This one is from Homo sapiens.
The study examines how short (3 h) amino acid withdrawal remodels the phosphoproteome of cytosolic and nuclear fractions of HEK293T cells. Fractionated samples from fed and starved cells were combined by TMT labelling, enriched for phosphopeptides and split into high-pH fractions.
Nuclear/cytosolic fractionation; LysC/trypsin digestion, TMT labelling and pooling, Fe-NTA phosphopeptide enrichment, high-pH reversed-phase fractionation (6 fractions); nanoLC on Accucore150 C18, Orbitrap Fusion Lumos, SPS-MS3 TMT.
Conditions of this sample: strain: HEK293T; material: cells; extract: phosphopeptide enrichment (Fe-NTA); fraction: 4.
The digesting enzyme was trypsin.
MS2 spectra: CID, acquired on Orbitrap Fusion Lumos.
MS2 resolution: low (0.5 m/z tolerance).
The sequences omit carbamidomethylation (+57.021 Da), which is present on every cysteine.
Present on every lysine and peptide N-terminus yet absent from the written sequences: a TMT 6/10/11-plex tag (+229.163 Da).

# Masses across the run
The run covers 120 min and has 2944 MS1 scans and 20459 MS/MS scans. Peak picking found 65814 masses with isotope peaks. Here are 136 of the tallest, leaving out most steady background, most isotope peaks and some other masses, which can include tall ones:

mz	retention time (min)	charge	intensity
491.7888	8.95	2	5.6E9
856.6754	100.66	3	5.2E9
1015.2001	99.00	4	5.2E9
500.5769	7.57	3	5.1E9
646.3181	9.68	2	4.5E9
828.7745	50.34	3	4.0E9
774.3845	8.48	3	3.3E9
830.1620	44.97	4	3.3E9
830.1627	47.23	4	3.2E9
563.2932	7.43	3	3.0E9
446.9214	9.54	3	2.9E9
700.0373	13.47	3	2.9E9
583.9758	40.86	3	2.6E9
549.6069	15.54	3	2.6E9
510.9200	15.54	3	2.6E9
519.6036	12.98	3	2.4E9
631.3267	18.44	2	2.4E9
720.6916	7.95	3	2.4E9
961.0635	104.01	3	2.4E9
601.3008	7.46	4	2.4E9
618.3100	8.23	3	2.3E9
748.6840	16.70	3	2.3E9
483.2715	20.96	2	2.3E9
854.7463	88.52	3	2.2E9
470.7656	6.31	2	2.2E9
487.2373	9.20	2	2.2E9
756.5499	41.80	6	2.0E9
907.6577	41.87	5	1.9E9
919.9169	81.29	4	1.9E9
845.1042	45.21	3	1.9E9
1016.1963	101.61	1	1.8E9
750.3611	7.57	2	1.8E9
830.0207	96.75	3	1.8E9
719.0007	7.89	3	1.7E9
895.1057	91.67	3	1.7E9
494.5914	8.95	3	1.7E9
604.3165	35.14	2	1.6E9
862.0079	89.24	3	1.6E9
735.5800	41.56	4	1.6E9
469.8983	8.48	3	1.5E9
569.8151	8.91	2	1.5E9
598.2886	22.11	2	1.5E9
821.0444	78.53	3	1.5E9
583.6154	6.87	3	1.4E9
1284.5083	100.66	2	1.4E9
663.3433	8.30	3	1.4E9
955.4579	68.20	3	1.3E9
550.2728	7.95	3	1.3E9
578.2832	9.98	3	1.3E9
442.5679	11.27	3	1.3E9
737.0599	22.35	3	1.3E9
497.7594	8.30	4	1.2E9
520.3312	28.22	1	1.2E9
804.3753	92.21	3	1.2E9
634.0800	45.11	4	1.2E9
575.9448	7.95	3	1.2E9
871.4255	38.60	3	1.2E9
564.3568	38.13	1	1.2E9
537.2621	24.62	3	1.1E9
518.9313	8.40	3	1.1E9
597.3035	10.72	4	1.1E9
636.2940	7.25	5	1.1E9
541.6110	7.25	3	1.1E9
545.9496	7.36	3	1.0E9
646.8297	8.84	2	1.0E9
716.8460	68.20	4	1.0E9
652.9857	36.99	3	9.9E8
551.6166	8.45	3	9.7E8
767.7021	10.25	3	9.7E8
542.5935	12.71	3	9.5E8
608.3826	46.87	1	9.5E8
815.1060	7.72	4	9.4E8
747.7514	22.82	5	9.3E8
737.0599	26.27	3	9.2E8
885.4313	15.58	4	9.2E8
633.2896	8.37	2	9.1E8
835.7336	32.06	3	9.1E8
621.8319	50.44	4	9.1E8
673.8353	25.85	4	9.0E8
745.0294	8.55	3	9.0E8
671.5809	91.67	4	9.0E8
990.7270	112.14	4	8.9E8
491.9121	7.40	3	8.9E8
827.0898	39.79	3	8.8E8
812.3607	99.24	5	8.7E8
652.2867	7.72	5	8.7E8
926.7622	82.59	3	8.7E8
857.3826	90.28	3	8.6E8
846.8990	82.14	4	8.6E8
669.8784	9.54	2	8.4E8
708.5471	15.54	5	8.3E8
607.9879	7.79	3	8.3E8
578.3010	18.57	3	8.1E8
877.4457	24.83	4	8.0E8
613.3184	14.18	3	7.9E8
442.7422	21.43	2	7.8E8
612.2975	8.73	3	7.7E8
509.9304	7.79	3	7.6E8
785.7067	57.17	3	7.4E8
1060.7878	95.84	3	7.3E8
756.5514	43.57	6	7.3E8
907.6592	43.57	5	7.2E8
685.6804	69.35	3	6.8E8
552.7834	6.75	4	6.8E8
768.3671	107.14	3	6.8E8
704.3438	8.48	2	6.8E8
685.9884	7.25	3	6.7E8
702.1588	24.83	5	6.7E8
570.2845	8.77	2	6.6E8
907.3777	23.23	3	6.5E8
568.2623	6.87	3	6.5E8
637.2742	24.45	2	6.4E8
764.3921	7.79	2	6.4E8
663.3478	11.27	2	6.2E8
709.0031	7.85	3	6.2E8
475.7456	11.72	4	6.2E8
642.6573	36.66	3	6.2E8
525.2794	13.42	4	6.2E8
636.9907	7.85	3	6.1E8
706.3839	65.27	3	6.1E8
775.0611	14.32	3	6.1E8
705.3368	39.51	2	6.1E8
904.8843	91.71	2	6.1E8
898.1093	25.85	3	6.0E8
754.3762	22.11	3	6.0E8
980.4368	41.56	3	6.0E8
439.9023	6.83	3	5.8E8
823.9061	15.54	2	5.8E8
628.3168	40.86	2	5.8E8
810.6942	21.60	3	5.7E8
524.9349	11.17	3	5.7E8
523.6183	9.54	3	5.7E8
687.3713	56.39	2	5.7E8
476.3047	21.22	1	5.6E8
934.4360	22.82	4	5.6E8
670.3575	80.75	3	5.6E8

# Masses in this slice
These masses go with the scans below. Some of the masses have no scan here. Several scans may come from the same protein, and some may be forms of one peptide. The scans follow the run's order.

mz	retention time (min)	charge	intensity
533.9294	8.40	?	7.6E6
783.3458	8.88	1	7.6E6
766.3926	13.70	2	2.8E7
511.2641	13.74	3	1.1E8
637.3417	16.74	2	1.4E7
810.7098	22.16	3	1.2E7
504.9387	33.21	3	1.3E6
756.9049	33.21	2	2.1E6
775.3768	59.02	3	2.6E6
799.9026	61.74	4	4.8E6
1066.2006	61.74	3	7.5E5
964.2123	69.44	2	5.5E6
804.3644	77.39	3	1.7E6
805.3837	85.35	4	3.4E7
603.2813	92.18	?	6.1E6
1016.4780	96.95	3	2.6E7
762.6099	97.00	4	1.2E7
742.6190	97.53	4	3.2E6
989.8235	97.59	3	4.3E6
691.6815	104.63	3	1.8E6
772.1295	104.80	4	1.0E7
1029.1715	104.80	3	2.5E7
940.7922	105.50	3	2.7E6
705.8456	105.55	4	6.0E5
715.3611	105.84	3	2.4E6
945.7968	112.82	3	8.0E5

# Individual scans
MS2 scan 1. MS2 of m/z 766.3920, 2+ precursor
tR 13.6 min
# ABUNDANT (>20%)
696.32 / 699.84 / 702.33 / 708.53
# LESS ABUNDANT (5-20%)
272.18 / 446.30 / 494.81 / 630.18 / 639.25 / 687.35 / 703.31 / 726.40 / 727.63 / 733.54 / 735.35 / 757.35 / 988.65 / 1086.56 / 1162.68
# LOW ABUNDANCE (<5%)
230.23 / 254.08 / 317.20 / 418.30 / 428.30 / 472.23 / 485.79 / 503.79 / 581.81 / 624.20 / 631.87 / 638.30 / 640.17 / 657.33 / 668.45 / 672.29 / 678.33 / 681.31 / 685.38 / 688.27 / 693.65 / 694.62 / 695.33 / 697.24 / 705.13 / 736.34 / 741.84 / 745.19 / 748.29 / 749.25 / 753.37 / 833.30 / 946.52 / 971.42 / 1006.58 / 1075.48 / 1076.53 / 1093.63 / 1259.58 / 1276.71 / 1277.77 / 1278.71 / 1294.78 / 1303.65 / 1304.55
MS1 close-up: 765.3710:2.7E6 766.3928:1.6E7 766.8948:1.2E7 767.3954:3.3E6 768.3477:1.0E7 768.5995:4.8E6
Peptide candidates:
  SEPRPPISS[+79.9663]PR - very high, 99%
Interpreted peaks: 272.18 (y2), 418.30 (a2), 446.30 (b2), 494.81 (y9-H3PO4(2+) or b7-H2O(2+)), 503.79 (b7(2+)), 638.30 (y6-H3PO4), 639.25 (y5), 640.17 (y5+i), 735.35 (y7-H3PO4), 757.35 (p-H2O(2+)), 833.30 (y7), 988.65 (y9-H3PO4 or b7-H2O), 1006.58 (b7), 1086.56 (y9), 1093.63 (b8), 1162.68 (b9-H3PO4)

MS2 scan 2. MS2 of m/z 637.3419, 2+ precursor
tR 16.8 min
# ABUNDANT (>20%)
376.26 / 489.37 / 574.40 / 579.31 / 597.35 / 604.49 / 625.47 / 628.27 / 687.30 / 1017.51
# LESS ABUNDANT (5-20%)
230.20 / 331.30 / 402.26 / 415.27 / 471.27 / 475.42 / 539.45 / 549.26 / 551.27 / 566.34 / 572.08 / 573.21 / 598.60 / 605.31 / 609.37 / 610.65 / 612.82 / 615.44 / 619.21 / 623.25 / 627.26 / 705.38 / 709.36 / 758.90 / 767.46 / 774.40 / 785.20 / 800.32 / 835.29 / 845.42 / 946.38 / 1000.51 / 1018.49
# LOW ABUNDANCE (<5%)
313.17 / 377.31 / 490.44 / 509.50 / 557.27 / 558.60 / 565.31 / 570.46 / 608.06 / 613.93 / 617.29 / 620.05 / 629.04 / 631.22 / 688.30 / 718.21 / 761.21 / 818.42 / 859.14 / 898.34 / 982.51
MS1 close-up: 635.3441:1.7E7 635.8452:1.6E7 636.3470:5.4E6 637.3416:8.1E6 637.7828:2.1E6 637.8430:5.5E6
Peptide candidates:
  TAS[+79.9663]TDLK - very high, 99%
Interpreted peaks: 331.30 (b1), 376.26 (y1), 377.31 (y1+i), 402.26 (b2), 471.27 (b3-H3PO4), 489.37 (y2), 490.44 (y2+i), 551.27 (b3-H2O), 604.49 (y3), 605.31 (y3+i), 628.27 (p-H2O(2+)), 687.30 (b5-H3PO4), 705.38 (y4), 774.40 (y5-H3PO4), 785.20 (b5), 800.32 (b6-H3PO4), 845.42 (y6-H3PO4), 898.34 (b6)

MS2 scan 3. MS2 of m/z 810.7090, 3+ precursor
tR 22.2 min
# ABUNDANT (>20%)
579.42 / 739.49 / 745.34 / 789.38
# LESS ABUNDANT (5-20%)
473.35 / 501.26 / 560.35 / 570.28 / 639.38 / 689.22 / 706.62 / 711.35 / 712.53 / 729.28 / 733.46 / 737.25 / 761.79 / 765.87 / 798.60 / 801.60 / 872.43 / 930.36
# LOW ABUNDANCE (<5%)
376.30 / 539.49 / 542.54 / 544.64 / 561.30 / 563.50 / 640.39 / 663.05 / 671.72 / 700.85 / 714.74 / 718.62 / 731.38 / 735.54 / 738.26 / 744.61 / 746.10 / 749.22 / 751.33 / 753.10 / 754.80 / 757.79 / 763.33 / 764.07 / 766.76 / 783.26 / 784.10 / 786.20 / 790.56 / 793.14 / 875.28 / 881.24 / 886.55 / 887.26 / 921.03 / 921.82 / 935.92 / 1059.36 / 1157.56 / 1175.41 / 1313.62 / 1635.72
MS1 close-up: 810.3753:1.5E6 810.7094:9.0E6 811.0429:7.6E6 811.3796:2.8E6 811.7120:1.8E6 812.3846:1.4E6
Peptide candidates:
  GEIKDSS[+79.9663]PS[+79.9663]SSPS[+79.9663]PK - low, 50%
  GEIKDSS[+79.9663]PSSS[+79.9663]PS[+79.9663]PK - very low, 25%
  GEIKDSS[+79.9663]PS[+79.9663]SS[+79.9663]PSPK - very low, 10%
  GEIKDSS[+79.9663]PSS[+79.9663]SPS[+79.9663]PK - very low, 5%
The site of the modification is ambiguous.
Interpreted peaks, assuming the first: 376.30 (y1), 473.35 (y2), 501.26 (a3 or b5(2+)), 542.54 (y3-H3PO4), 579.42 (b7-H3PO4(2+) or y8-H2O(2+)), 639.38 (y4-H3PO4), 671.72 (y9(2+)), 706.62 (y10-H2O(2+) or y10-NH3(2+)), 711.35 (b9-H3PO4(2+)), 737.25 (y4), 738.26 (y4+i), 751.33 (b9-H2O(2+)), 754.80 (b10-H3PO4(2+)), 798.60 (b11-H3PO4(2+)), 886.55 (b4), 930.36 (b13-H3PO4(2+)), 1175.41 (y8)

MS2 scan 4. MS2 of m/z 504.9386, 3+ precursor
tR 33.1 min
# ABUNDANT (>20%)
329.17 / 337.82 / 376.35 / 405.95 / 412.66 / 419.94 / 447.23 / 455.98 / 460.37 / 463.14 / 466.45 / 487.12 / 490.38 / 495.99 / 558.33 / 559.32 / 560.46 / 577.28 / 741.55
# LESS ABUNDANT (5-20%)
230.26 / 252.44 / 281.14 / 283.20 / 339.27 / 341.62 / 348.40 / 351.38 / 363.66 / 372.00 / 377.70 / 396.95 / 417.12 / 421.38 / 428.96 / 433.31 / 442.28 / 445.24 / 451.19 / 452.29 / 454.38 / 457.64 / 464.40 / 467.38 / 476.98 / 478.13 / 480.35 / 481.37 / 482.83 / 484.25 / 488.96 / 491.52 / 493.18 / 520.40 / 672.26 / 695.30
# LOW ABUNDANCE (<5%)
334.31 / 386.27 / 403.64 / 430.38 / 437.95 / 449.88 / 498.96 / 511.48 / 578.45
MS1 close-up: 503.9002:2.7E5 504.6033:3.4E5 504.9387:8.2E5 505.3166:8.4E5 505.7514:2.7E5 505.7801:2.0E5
Peptide candidates:
  TEVLS[+79.9663]PNSK - very high, 99%
Interpreted peaks: 337.82 (y4(2+)), 376.35 (y1), 419.94 (b6-H3PO4(2+) or b5(2+)), 421.38 (y5(2+)), 428.96 (y6-H3PO4(2+)), 442.28 (b2-H2O), 445.24 (y2-H2O), 460.37 (b2), 463.14 (y2), 476.98 (b7-H3PO4(2+)), 520.40 (b8-H3PO4(2+)), 559.32 (b3), 577.28 (y3), 578.45 (y3+i), 672.26 (b4)

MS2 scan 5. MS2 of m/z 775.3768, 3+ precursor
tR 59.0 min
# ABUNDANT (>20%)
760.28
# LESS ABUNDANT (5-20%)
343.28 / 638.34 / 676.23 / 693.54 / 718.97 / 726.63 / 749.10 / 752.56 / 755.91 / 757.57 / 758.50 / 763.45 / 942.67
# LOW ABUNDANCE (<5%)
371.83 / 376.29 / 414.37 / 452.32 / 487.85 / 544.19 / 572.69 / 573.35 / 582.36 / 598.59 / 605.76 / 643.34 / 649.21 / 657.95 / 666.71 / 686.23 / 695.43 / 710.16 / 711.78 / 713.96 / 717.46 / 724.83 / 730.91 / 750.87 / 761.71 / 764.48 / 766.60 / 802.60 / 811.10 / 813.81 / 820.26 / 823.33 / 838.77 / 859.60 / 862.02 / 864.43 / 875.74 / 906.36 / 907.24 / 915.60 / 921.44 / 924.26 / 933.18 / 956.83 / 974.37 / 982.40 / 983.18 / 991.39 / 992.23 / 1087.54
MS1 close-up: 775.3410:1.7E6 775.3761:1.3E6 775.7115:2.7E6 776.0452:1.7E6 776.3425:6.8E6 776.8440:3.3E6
Peptide candidates:
  APVAS[+79.9663]PAALGSTATAS[+79.9663]PAAPAR - high, 90%
Interpreted peaks: 343.28 (y3), 823.33 (y9-H3PO4), 921.44 (y9)

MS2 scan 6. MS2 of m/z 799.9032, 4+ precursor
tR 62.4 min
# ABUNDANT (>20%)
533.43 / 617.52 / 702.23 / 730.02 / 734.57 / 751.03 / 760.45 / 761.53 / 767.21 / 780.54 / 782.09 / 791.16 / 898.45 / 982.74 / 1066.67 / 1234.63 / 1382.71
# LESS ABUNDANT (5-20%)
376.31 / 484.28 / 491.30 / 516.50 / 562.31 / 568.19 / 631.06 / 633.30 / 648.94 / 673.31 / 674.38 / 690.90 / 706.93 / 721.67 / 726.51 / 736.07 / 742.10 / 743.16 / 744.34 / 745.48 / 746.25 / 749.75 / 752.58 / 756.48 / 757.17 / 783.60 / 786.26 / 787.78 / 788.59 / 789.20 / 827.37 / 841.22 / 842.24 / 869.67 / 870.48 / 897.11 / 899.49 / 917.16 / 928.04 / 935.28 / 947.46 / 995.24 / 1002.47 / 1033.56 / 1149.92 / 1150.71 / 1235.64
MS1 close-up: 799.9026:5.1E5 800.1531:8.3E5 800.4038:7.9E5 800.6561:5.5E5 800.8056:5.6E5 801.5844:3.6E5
Peptide candidates:
  SVEQPQPPPPPPEEPGAPAPS[+79.9663]PAAADK - high, 90%
Interpreted peaks: 376.31 (y1), 484.28 (y8-H3PO4(2+)), 491.30 (y2), 533.43 (y8(2+)), 562.31 (y3), 617.52 (y10(2+)), 633.30 (y4), 673.31 (b4), 730.02 (y13(2+)), 745.48 (y14-H3PO4(2+)), 898.45 (b6), 899.49 (b6+i), 982.74 (b17(2+)), 1066.67 (b19(2+)), 1149.92 (y21(2+) or b21-H3PO4(2+))

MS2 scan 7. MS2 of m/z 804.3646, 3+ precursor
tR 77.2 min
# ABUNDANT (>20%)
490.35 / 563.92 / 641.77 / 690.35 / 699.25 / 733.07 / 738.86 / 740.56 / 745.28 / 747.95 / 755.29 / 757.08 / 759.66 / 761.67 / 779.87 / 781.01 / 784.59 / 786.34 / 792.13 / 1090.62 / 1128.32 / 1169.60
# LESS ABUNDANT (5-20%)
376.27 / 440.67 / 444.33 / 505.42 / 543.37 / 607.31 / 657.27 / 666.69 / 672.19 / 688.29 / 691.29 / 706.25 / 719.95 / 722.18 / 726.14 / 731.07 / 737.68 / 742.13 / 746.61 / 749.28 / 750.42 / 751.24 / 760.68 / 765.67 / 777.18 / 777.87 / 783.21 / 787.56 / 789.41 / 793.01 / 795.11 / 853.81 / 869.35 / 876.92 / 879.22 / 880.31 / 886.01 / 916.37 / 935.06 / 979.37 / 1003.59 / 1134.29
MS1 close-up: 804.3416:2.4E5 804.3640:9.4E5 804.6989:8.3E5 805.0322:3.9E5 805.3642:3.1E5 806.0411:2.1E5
Peptide candidates:
  RESMFVFSS[+79.9663]DDEEVTPAR - high, 85%
  RESMFVFS[+79.9663]SDDEEVTPAR - very low, 5%
The site of the modification is ambiguous.
Interpreted peaks, assuming the first: 444.33 (y4), 490.35 (b6(2+)), 543.37 (y5), 563.92 (b7(2+)), 607.31 (b8(2+)), 672.19 (y6), 757.08 (b11-H3PO4(2+)), 886.01 (b13-H3PO4(2+)), 916.37 (y8), 935.06 (b13(2+)), 979.37 (b6)

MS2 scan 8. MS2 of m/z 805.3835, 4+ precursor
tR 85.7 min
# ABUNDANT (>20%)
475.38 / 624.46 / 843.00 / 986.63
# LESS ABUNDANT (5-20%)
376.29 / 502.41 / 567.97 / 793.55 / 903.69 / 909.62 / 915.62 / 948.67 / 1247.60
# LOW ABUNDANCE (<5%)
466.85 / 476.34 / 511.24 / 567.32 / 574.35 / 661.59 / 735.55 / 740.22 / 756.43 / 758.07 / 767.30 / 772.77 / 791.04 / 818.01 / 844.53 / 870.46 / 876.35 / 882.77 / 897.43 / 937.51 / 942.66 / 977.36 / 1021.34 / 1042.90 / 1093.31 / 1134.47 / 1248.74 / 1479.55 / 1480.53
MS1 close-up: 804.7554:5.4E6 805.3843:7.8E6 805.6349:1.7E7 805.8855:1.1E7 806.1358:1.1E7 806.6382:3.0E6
Peptide candidates:
  DSGSDTASAIIPSTTPSVDSDDES[+79.9663]VVK - low, 50%
  DSGSDTASAIIPSTTPSVDS[+79.9663]DDESVVK - very low, 15%
  DSGSDTASAIIPSTTPS[+79.9663]VDSDDESVVK - very low, 10%
  DSGSDTASAIIPSTT[+79.9663]PSVDSDDESVVK - very low, 5%
The site of the modification is ambiguous.
Interpreted peaks, assuming the first: 376.29 (y1), 475.38 (y2), 476.34 (y2+i), 511.24 (b9(2+)), 567.97 (b10(2+)), 624.46 (b11(2+)), 758.07 (b14-H2O(2+)), 793.55 (y12(2+)), 870.46 (y5), 909.62 (b17(2+)), 937.51 (y16-H3PO4(2+)), 986.63 (y16(2+)), 1021.34 (b9), 1042.90 (y17(2+)), 1134.47 (b10), 1247.60 (b11), 1248.74 (b11+i)

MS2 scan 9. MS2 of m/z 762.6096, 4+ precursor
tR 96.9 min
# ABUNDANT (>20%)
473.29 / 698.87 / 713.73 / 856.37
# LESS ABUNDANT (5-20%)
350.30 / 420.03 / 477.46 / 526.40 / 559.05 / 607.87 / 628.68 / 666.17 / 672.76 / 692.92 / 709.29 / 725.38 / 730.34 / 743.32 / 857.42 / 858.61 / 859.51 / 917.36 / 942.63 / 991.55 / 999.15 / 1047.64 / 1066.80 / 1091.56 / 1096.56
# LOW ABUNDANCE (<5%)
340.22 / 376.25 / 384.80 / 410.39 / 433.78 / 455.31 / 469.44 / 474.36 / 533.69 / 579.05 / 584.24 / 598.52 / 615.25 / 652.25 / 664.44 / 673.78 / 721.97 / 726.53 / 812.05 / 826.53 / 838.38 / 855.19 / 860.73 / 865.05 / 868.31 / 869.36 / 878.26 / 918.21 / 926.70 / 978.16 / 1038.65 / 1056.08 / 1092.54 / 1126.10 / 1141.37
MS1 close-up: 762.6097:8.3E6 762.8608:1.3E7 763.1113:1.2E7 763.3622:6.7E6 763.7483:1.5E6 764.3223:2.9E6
Peptide candidates:
  LSEPSLPIEDS[+79.9663]QDLYNAS[+79.9663]PEPK - very high, 99%
Interpreted peaks: 350.30 (y4(2+)), 376.25 (y1), 384.80 (y5-H3PO4(2+)), 473.29 (y2), 474.36 (y2+i), 477.46 (y7-H3PO4(2+) or b7(2+)), 526.40 (y7(2+)), 559.05 (b3 or y8-H3PO4(2+)), 607.87 (y8(2+)), 672.76 (y10-H3PO4(2+)), 725.38 (b5-H2O), 726.53 (b5-H2O+i), 743.32 (b5), 812.05 (b13-H3PO4(2+)), 838.38 (b6-H2O), 856.37 (b6), 857.42 (b6+i), 869.36 (y12(2+)), 991.55 (y14(2+)), 999.15 (b15(2+) or y15-H3PO4(2+)), 1066.80 (b8), 1091.56 (b17(2+)), 1096.56 (y16(2+)), 1126.10 (b18-H3PO4(2+))

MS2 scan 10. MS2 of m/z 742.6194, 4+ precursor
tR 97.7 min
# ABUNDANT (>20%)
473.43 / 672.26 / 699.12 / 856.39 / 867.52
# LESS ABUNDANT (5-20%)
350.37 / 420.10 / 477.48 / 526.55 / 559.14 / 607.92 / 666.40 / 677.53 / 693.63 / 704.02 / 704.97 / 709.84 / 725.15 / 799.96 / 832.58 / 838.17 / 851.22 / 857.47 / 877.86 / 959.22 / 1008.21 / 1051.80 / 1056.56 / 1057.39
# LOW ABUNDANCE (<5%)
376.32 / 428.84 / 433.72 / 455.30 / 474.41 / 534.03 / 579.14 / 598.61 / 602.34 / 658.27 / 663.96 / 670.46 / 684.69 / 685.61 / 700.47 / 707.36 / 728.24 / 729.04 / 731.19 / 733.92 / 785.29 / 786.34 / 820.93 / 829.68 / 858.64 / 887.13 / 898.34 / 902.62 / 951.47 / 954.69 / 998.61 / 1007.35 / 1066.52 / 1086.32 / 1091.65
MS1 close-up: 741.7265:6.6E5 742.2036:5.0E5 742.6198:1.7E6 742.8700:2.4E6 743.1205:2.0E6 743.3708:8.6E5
Compared with scan 9, the neutral mass is about 79.96 Da lighter. The peaks in common include that scan's b6, b8, y1 and y2. Shifted by that mass, divided by the ion's charge: scan 9's b17(2+) to 1051.80, y14(2+) to 951.47, y16(2+) to 1056.56.
Peptide candidates:
  LSEPSLPIEDSQDLYNAS[+79.9663]PEPK - high, 85%
  LSEPSLPIEDSQDLY[+79.9663]NASPEPK - very low, 10%
The site of the modification is ambiguous.
Interpreted peaks, assuming the first: 376.32 (y1), 473.43 (y2), 474.41 (y2+i), 559.14 (b3), 602.34 (y3), 699.12 (y4 or b11(2+)), 725.15 (b5-H2O), 856.39 (b6), 857.47 (b6+i), 951.47 (y14(2+)), 1051.80 (b17(2+)), 1056.56 (y16(2+)), 1066.52 (b8)

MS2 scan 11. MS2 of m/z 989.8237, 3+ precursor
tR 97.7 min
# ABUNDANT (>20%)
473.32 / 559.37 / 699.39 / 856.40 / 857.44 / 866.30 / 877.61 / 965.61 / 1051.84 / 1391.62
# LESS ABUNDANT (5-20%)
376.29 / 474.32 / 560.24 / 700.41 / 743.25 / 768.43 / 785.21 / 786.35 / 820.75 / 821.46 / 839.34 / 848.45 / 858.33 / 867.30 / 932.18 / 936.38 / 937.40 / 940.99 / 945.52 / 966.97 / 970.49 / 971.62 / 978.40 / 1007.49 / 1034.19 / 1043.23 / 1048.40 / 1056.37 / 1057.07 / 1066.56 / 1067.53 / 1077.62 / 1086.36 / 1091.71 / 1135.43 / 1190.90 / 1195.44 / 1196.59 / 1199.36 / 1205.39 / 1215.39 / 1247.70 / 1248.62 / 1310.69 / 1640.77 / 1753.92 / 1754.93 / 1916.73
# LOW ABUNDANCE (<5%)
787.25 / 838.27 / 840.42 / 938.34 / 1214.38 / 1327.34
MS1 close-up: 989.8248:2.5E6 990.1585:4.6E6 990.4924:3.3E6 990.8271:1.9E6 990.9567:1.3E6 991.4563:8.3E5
The same neutral mass as scan 10, in a different charge state and at about the same time. The peaks in common include scan 10's b3, b6, b8, b17(2+), y1, y2 and y16(2+).
Peptide candidates:
  LSEPSLPIEDSQDLYNAS[+79.9663]PEPK - moderate, 75%
  LSEPSLPIEDSQDLY[+79.9663]NASPEPK - very low, 25%
The site of the modification is ambiguous.
Interpreted peaks, assuming the first: 376.29 (y1), 473.32 (y2), 474.32 (y2+i), 559.37 (b3), 560.24 (b3+i), 699.39 (y4), 700.41 (y4+i), 743.25 (b5), 768.43 (y5-H3PO4), 786.35 (y11(2+)), 839.34 (y6-H3PO4), 840.42 (y6-H3PO4+i), 848.45 (y5-H2O), 856.40 (b6), 857.44 (b6+i), 866.30 (y5), 867.30 (y5+i), 877.61 (b14(2+)), 937.40 (y6), 938.34 (y6+i), 1051.84 (b17(2+)), 1056.37 (y16(2+)), 1066.56 (b8), 1067.53 (b8+i), 1086.36 (b18-H3PO4(2+)), 1135.43 (b18(2+)), 1199.36 (b20-H3PO4(2+)), 1214.38 (y8), 1247.70 (b21-H3PO4(2+)), 1310.69 (b10), 1640.77 (b13), 1753.92 (b14), 1754.93 (b14+i)

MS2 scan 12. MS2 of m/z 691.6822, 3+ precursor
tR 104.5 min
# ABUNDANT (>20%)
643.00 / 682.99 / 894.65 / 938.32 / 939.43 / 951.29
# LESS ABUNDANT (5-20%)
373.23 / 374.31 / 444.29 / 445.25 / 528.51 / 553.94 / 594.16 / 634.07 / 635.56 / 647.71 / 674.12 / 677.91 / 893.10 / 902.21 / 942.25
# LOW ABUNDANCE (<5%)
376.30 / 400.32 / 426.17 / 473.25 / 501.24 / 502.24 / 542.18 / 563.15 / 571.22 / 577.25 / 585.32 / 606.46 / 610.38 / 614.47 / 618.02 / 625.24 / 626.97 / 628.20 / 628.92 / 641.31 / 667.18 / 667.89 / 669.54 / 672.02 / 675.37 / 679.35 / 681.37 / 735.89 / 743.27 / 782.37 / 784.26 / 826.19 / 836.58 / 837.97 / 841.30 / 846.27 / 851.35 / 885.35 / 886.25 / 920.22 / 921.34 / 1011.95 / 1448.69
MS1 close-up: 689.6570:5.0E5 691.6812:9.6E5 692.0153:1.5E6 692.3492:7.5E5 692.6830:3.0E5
Peptide candidates:
  GIPLATGDTS[+79.9663]PEPELLPG - moderate, 75%
  GIPLATGDT[+79.9663]SPEPELLPG - very low, 10%
The site of the modification is ambiguous.
Interpreted peaks, assuming the first: 400.32 (b2), 610.38 (b4), 625.24 (y6), 681.37 (b5), 837.97 (b14(2+)), 851.35 (y8), 894.65 (b15(2+)), 902.21 (b16-H3PO4(2+)), 942.25 (b16-H2O(2+)), 951.29 (b16(2+)), 1448.69 (b12)

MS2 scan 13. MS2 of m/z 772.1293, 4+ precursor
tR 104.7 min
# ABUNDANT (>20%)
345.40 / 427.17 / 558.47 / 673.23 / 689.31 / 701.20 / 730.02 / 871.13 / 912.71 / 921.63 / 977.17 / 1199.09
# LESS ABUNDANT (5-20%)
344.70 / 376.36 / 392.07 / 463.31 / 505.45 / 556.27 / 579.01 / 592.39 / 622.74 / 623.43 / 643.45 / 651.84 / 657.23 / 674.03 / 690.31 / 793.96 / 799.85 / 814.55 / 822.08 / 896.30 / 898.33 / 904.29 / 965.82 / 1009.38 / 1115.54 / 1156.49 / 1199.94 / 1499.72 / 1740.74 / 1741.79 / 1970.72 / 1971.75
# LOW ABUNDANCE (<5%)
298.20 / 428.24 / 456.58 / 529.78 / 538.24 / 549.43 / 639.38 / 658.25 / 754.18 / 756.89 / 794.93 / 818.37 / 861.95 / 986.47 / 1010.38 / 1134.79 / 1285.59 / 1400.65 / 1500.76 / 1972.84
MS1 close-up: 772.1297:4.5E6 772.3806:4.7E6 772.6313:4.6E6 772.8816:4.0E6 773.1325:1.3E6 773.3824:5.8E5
Peptide candidates:
  QGSS[+79.9663]LNLFEDVQITEPEAEPESK - low, 55%
  QGS[+79.9663]SLNLFEDVQITEPEAEPESK - low, 45%
The site of the modification is ambiguous.
Interpreted peaks, assuming the first: 345.40 (y4(2+)), 376.36 (y1), 463.31 (y2), 505.45 (b7(2+)), 558.47 (y8(2+)), 579.01 (b8(2+)), 592.39 (y3), 622.74 (y9(2+)), 673.23 (y10(2+)), 689.31 (y4), 690.31 (y4+i), 701.20 (b11-H3PO4(2+)), 730.02 (y11(2+)), 793.96 (y12(2+)), 814.55 (b12(2+)), 818.37 (y5), 822.08 (b13-H3PO4(2+)), 861.95 (b13-H2O(2+)), 871.13 (b13(2+)), 896.30 (b6), 921.63 (b14(2+)), 977.17 (b15-H2O(2+)), 1009.38 (b7), 1010.38 (b7+i), 1115.54 (y8), 1134.79 (b18(2+)), 1156.49 (b8), 1199.09 (b19(2+)), 1285.59 (b9), 1400.65 (b10), 1499.72 (b11), 1500.76 (b11+i), 1740.74 (b13), 1741.79 (b13+i), 1970.72 (b15), 1971.75 (b15+i)

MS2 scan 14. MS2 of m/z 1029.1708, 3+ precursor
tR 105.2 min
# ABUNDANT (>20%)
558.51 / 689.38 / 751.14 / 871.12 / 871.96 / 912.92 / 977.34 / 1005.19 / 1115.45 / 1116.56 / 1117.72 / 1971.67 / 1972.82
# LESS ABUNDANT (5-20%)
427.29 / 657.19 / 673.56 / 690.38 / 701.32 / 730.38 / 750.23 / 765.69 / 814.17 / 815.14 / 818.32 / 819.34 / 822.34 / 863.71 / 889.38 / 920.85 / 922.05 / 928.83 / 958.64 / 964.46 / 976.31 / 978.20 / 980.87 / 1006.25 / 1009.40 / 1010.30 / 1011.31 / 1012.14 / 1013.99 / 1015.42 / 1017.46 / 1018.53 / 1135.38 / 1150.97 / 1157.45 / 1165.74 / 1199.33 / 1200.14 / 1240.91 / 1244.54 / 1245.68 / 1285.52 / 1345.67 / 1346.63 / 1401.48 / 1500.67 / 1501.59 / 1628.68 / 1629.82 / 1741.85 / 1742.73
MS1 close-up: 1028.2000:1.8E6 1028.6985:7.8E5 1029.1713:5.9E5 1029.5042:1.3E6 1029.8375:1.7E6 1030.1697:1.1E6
Peptide candidates:
  QGSS[+79.9663]LNLFEDVQITEPEAEPESK - low, 50%
  QGS[+79.9663]SLNLFEDVQITEPEAEPESK - low, 40%
The site of the modification is ambiguous.
Interpreted peaks, assuming the first: 558.51 (y8(2+)), 673.56 (y10(2+)), 689.38 (y4), 690.38 (y4+i), 701.32 (b11-H3PO4(2+)), 750.23 (b11(2+)), 765.69 (b12-H3PO4(2+)), 814.17 (b12(2+)), 818.32 (y5), 819.34 (y5+i), 822.34 (b13-H3PO4(2+)), 871.12 (b13(2+)), 889.38 (y6), 912.92 (b14-H2O(2+) or b14-NH3(2+)), 977.34 (b15-H2O(2+)), 1009.40 (b7), 1018.53 (y7), 1115.45 (y8), 1116.56 (y8+i), 1199.33 (b19(2+)), 1244.54 (y9), 1285.52 (b9), 1345.67 (y10), 1346.63 (y10+i)

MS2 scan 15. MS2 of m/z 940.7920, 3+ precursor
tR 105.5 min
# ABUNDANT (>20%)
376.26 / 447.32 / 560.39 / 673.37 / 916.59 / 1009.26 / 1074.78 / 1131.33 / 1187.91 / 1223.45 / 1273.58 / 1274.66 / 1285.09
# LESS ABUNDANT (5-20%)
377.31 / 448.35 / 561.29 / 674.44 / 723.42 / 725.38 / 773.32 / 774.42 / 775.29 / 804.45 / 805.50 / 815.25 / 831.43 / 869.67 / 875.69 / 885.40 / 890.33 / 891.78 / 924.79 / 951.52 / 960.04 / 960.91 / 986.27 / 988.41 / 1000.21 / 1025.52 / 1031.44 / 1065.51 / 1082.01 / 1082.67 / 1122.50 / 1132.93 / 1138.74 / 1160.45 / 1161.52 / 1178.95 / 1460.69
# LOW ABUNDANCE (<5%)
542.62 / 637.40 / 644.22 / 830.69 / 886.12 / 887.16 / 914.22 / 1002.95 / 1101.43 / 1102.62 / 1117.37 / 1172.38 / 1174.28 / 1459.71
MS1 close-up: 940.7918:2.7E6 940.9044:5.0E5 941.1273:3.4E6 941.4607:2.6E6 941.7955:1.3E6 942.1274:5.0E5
Peptide candidates:
  ITAEEEEEIGEDS[+79.9663]QFMILAK - very high, 99%
Interpreted peaks: 376.26 (y1), 377.31 (y1+i), 447.32 (y2), 448.35 (y2+i), 560.39 (y3), 561.29 (y3+i), 644.22 (b4), 673.37 (y4), 674.44 (y4+i), 725.38 (y11-H3PO4(2+)), 773.32 (b5), 774.42 (y11(2+)), 804.45 (y5), 805.50 (y5+i), 951.52 (y6), 960.04 (y14(2+) or b15-H3PO4(2+)), 1009.26 (b15(2+)), 1025.52 (b16-H3PO4(2+)), 1031.44 (b7), 1065.51 (b16-H2O(2+)), 1074.78 (b16(2+)), 1082.01 (b17-H3PO4(2+)), 1131.33 (b17(2+)), 1138.74 (b18-H3PO4(2+)), 1160.45 (b8), 1161.52 (b8+i), 1187.91 (b18(2+)), 1223.45 (b19(2+)), 1273.58 (b9), 1274.66 (b9+i), 1459.71 (b11), 1460.69 (b11+i)

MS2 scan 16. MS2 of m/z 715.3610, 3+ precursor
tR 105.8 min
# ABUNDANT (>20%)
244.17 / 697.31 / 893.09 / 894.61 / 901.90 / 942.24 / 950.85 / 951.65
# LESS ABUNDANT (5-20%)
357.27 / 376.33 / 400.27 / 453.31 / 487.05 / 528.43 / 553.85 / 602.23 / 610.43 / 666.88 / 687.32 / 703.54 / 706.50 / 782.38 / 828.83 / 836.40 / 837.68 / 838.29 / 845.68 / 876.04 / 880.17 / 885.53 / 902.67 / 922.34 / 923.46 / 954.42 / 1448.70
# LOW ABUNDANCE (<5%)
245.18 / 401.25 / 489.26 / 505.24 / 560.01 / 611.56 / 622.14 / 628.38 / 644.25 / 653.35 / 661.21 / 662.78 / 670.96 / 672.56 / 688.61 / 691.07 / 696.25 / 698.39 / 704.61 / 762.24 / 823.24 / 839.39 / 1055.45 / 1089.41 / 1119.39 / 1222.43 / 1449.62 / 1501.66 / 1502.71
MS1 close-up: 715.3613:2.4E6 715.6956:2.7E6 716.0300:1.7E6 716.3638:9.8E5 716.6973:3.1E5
Peptide candidates:
  GIPLATGDTS[+79.9663]PEPELLPGA - high, 90%
Interpreted peaks: 244.17 (y3), 357.27 (y4), 400.27 (b2), 401.25 (b2+i), 528.43 (b9(2+)), 610.43 (b4), 696.25 (y7), 782.38 (b6), 845.68 (b15-H3PO4(2+)), 885.53 (b15-H2O(2+)), 894.61 (b15(2+)), 901.90 (b16-H3PO4(2+)), 922.34 (y9), 923.46 (y9+i), 942.24 (b16-H2O(2+)), 950.85 (b16(2+) or b17-H3PO4(2+)), 954.42 (b8), 1055.45 (b9), 1089.41 (y10), 1448.70 (b12), 1449.62 (b12+i)

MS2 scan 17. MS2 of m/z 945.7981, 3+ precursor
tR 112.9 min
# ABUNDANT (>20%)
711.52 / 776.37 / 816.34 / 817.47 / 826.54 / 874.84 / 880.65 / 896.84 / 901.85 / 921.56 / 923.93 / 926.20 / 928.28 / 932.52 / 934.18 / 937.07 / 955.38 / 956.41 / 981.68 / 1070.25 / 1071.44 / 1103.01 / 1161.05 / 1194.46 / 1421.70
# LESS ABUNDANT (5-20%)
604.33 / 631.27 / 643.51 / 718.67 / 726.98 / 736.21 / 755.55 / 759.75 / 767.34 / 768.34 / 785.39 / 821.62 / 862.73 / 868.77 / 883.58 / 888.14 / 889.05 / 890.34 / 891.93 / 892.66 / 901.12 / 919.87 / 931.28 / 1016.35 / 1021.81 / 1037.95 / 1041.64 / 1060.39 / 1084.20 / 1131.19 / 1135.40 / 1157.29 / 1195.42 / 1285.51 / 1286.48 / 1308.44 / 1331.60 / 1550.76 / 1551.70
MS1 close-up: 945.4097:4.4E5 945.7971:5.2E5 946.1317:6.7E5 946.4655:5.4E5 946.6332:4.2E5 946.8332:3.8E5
Peptide candidates:
  VVELDT[+79.9663]LDNLETNDPNLDDLLR - high, 90%
Interpreted peaks: 631.27 (y5), 643.51 (y11(2+)), 711.52 (b10(2+)), 726.98 (b11-H3PO4(2+)), 785.39 (b5), 821.62 (y14(2+)), 826.54 (b12(2+)), 883.58 (b13(2+)), 891.93 (b14-H3PO4(2+)), 955.38 (y8), 1070.25 (y9), 1103.01 (b17(2+)), 1194.46 (b8), 1195.42 (b8+i), 1285.51 (y11), 1286.48 (y11+i), 1308.44 (b9), 1421.70 (b10), 1550.76 (b11), 1551.70 (b11+i)

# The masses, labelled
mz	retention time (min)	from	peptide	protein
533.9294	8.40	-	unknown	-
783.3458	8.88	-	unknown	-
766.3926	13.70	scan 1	SEPRPPISS[+79.9663]PR	RAB11FIP1
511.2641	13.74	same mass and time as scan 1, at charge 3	SEPRPPISS[+79.9663]PR	RAB11FIP1
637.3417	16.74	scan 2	TAS[+79.9663]TDLK	RAB11FIP1
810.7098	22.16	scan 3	GEIKDSS[+79.9663]PS[+79.9663]SSPS[+79.9663]PK (site uncertain)	RAB11FIP1
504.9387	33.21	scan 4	TEVLS[+79.9663]PNSK	KMT2C
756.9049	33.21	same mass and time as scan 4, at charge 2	TEVLS[+79.9663]PNSK	KMT2C
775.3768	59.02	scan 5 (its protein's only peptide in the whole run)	APVAS[+79.9663]PAALGSTATAS[+79.9663]PAAPAR	ZNF574 (rests on one peptide)
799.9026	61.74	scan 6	SVEQPQPPPPPPEEPGAPAPS[+79.9663]PAAADK	KMT2C
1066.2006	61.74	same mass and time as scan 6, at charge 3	SVEQPQPPPPPPEEPGAPAPS[+79.9663]PAAADK	KMT2C
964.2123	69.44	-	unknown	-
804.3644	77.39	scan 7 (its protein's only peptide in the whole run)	RESMFVFSS[+79.9663]DDEEVTPAR (site uncertain)	SESN1 (rests on one peptide)
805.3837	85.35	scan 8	DSGSDTASAIIPSTTPSVDSDDES[+79.9663]VVK (uncertain)	RAB11FIP1, if the peptide is right
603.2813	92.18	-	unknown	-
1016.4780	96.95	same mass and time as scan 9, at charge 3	LSEPSLPIEDS[+79.9663]QDLYNAS[+79.9663]PEPK	CLSPN
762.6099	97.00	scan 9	LSEPSLPIEDS[+79.9663]QDLYNAS[+79.9663]PEPK	CLSPN
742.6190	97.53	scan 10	LSEPSLPIEDSQDLYNAS[+79.9663]PEPK (site uncertain)	CLSPN
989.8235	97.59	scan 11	LSEPSLPIEDSQDLYNAS[+79.9663]PEPK (site uncertain)	CLSPN
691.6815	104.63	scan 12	GIPLATGDTS[+79.9663]PEPELLPG (site uncertain)	EIF3G
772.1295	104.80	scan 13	QGSS[+79.9663]LNLFEDVQITEPEAEPESK (site uncertain)	RAB11FIP1
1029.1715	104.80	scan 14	QGSS[+79.9663]LNLFEDVQITEPEAEPESK (site uncertain)	RAB11FIP1
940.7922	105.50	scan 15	ITAEEEEEIGEDS[+79.9663]QFMILAK	CLSPN
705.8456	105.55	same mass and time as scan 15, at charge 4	ITAEEEEEIGEDS[+79.9663]QFMILAK	CLSPN
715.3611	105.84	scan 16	GIPLATGDTS[+79.9663]PEPELLPGA	EIF3G
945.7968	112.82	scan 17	VVELDT[+79.9663]LDNLETNDPNLDDLLR	KMT2C

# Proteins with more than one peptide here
- Scans 1, 2, 3, 13 and 14: 4 peptides of Rab11 family-interacting protein 1 (RAB11FIP1, Q6WKZ4). These scans cover residues 278-284, 333-347 and 498-531 of its 1283 residues. Scan 8 may belong here too.
- Scans 4, 6 and 17: 3 peptides of Histone-lysine N-methyltransferase 2C (KMT2C, Q8NEZ4). These scans cover residues 8-34, 2729-2750 and 2824-2832 of its 4911 residues.
- Scans 9, 10, 11 and 15: 2 peptides of Claspin (CLSPN, Q9HAW4). These scans cover residues 829-850 and 1192-1211 of its 1339 residues.
- Scans 12 and 16: 2 peptides of Eukaryotic translation initiation factor 3 subunit G (EIF3G, O75821). These scans cover residues 33-51 of its 320 residues.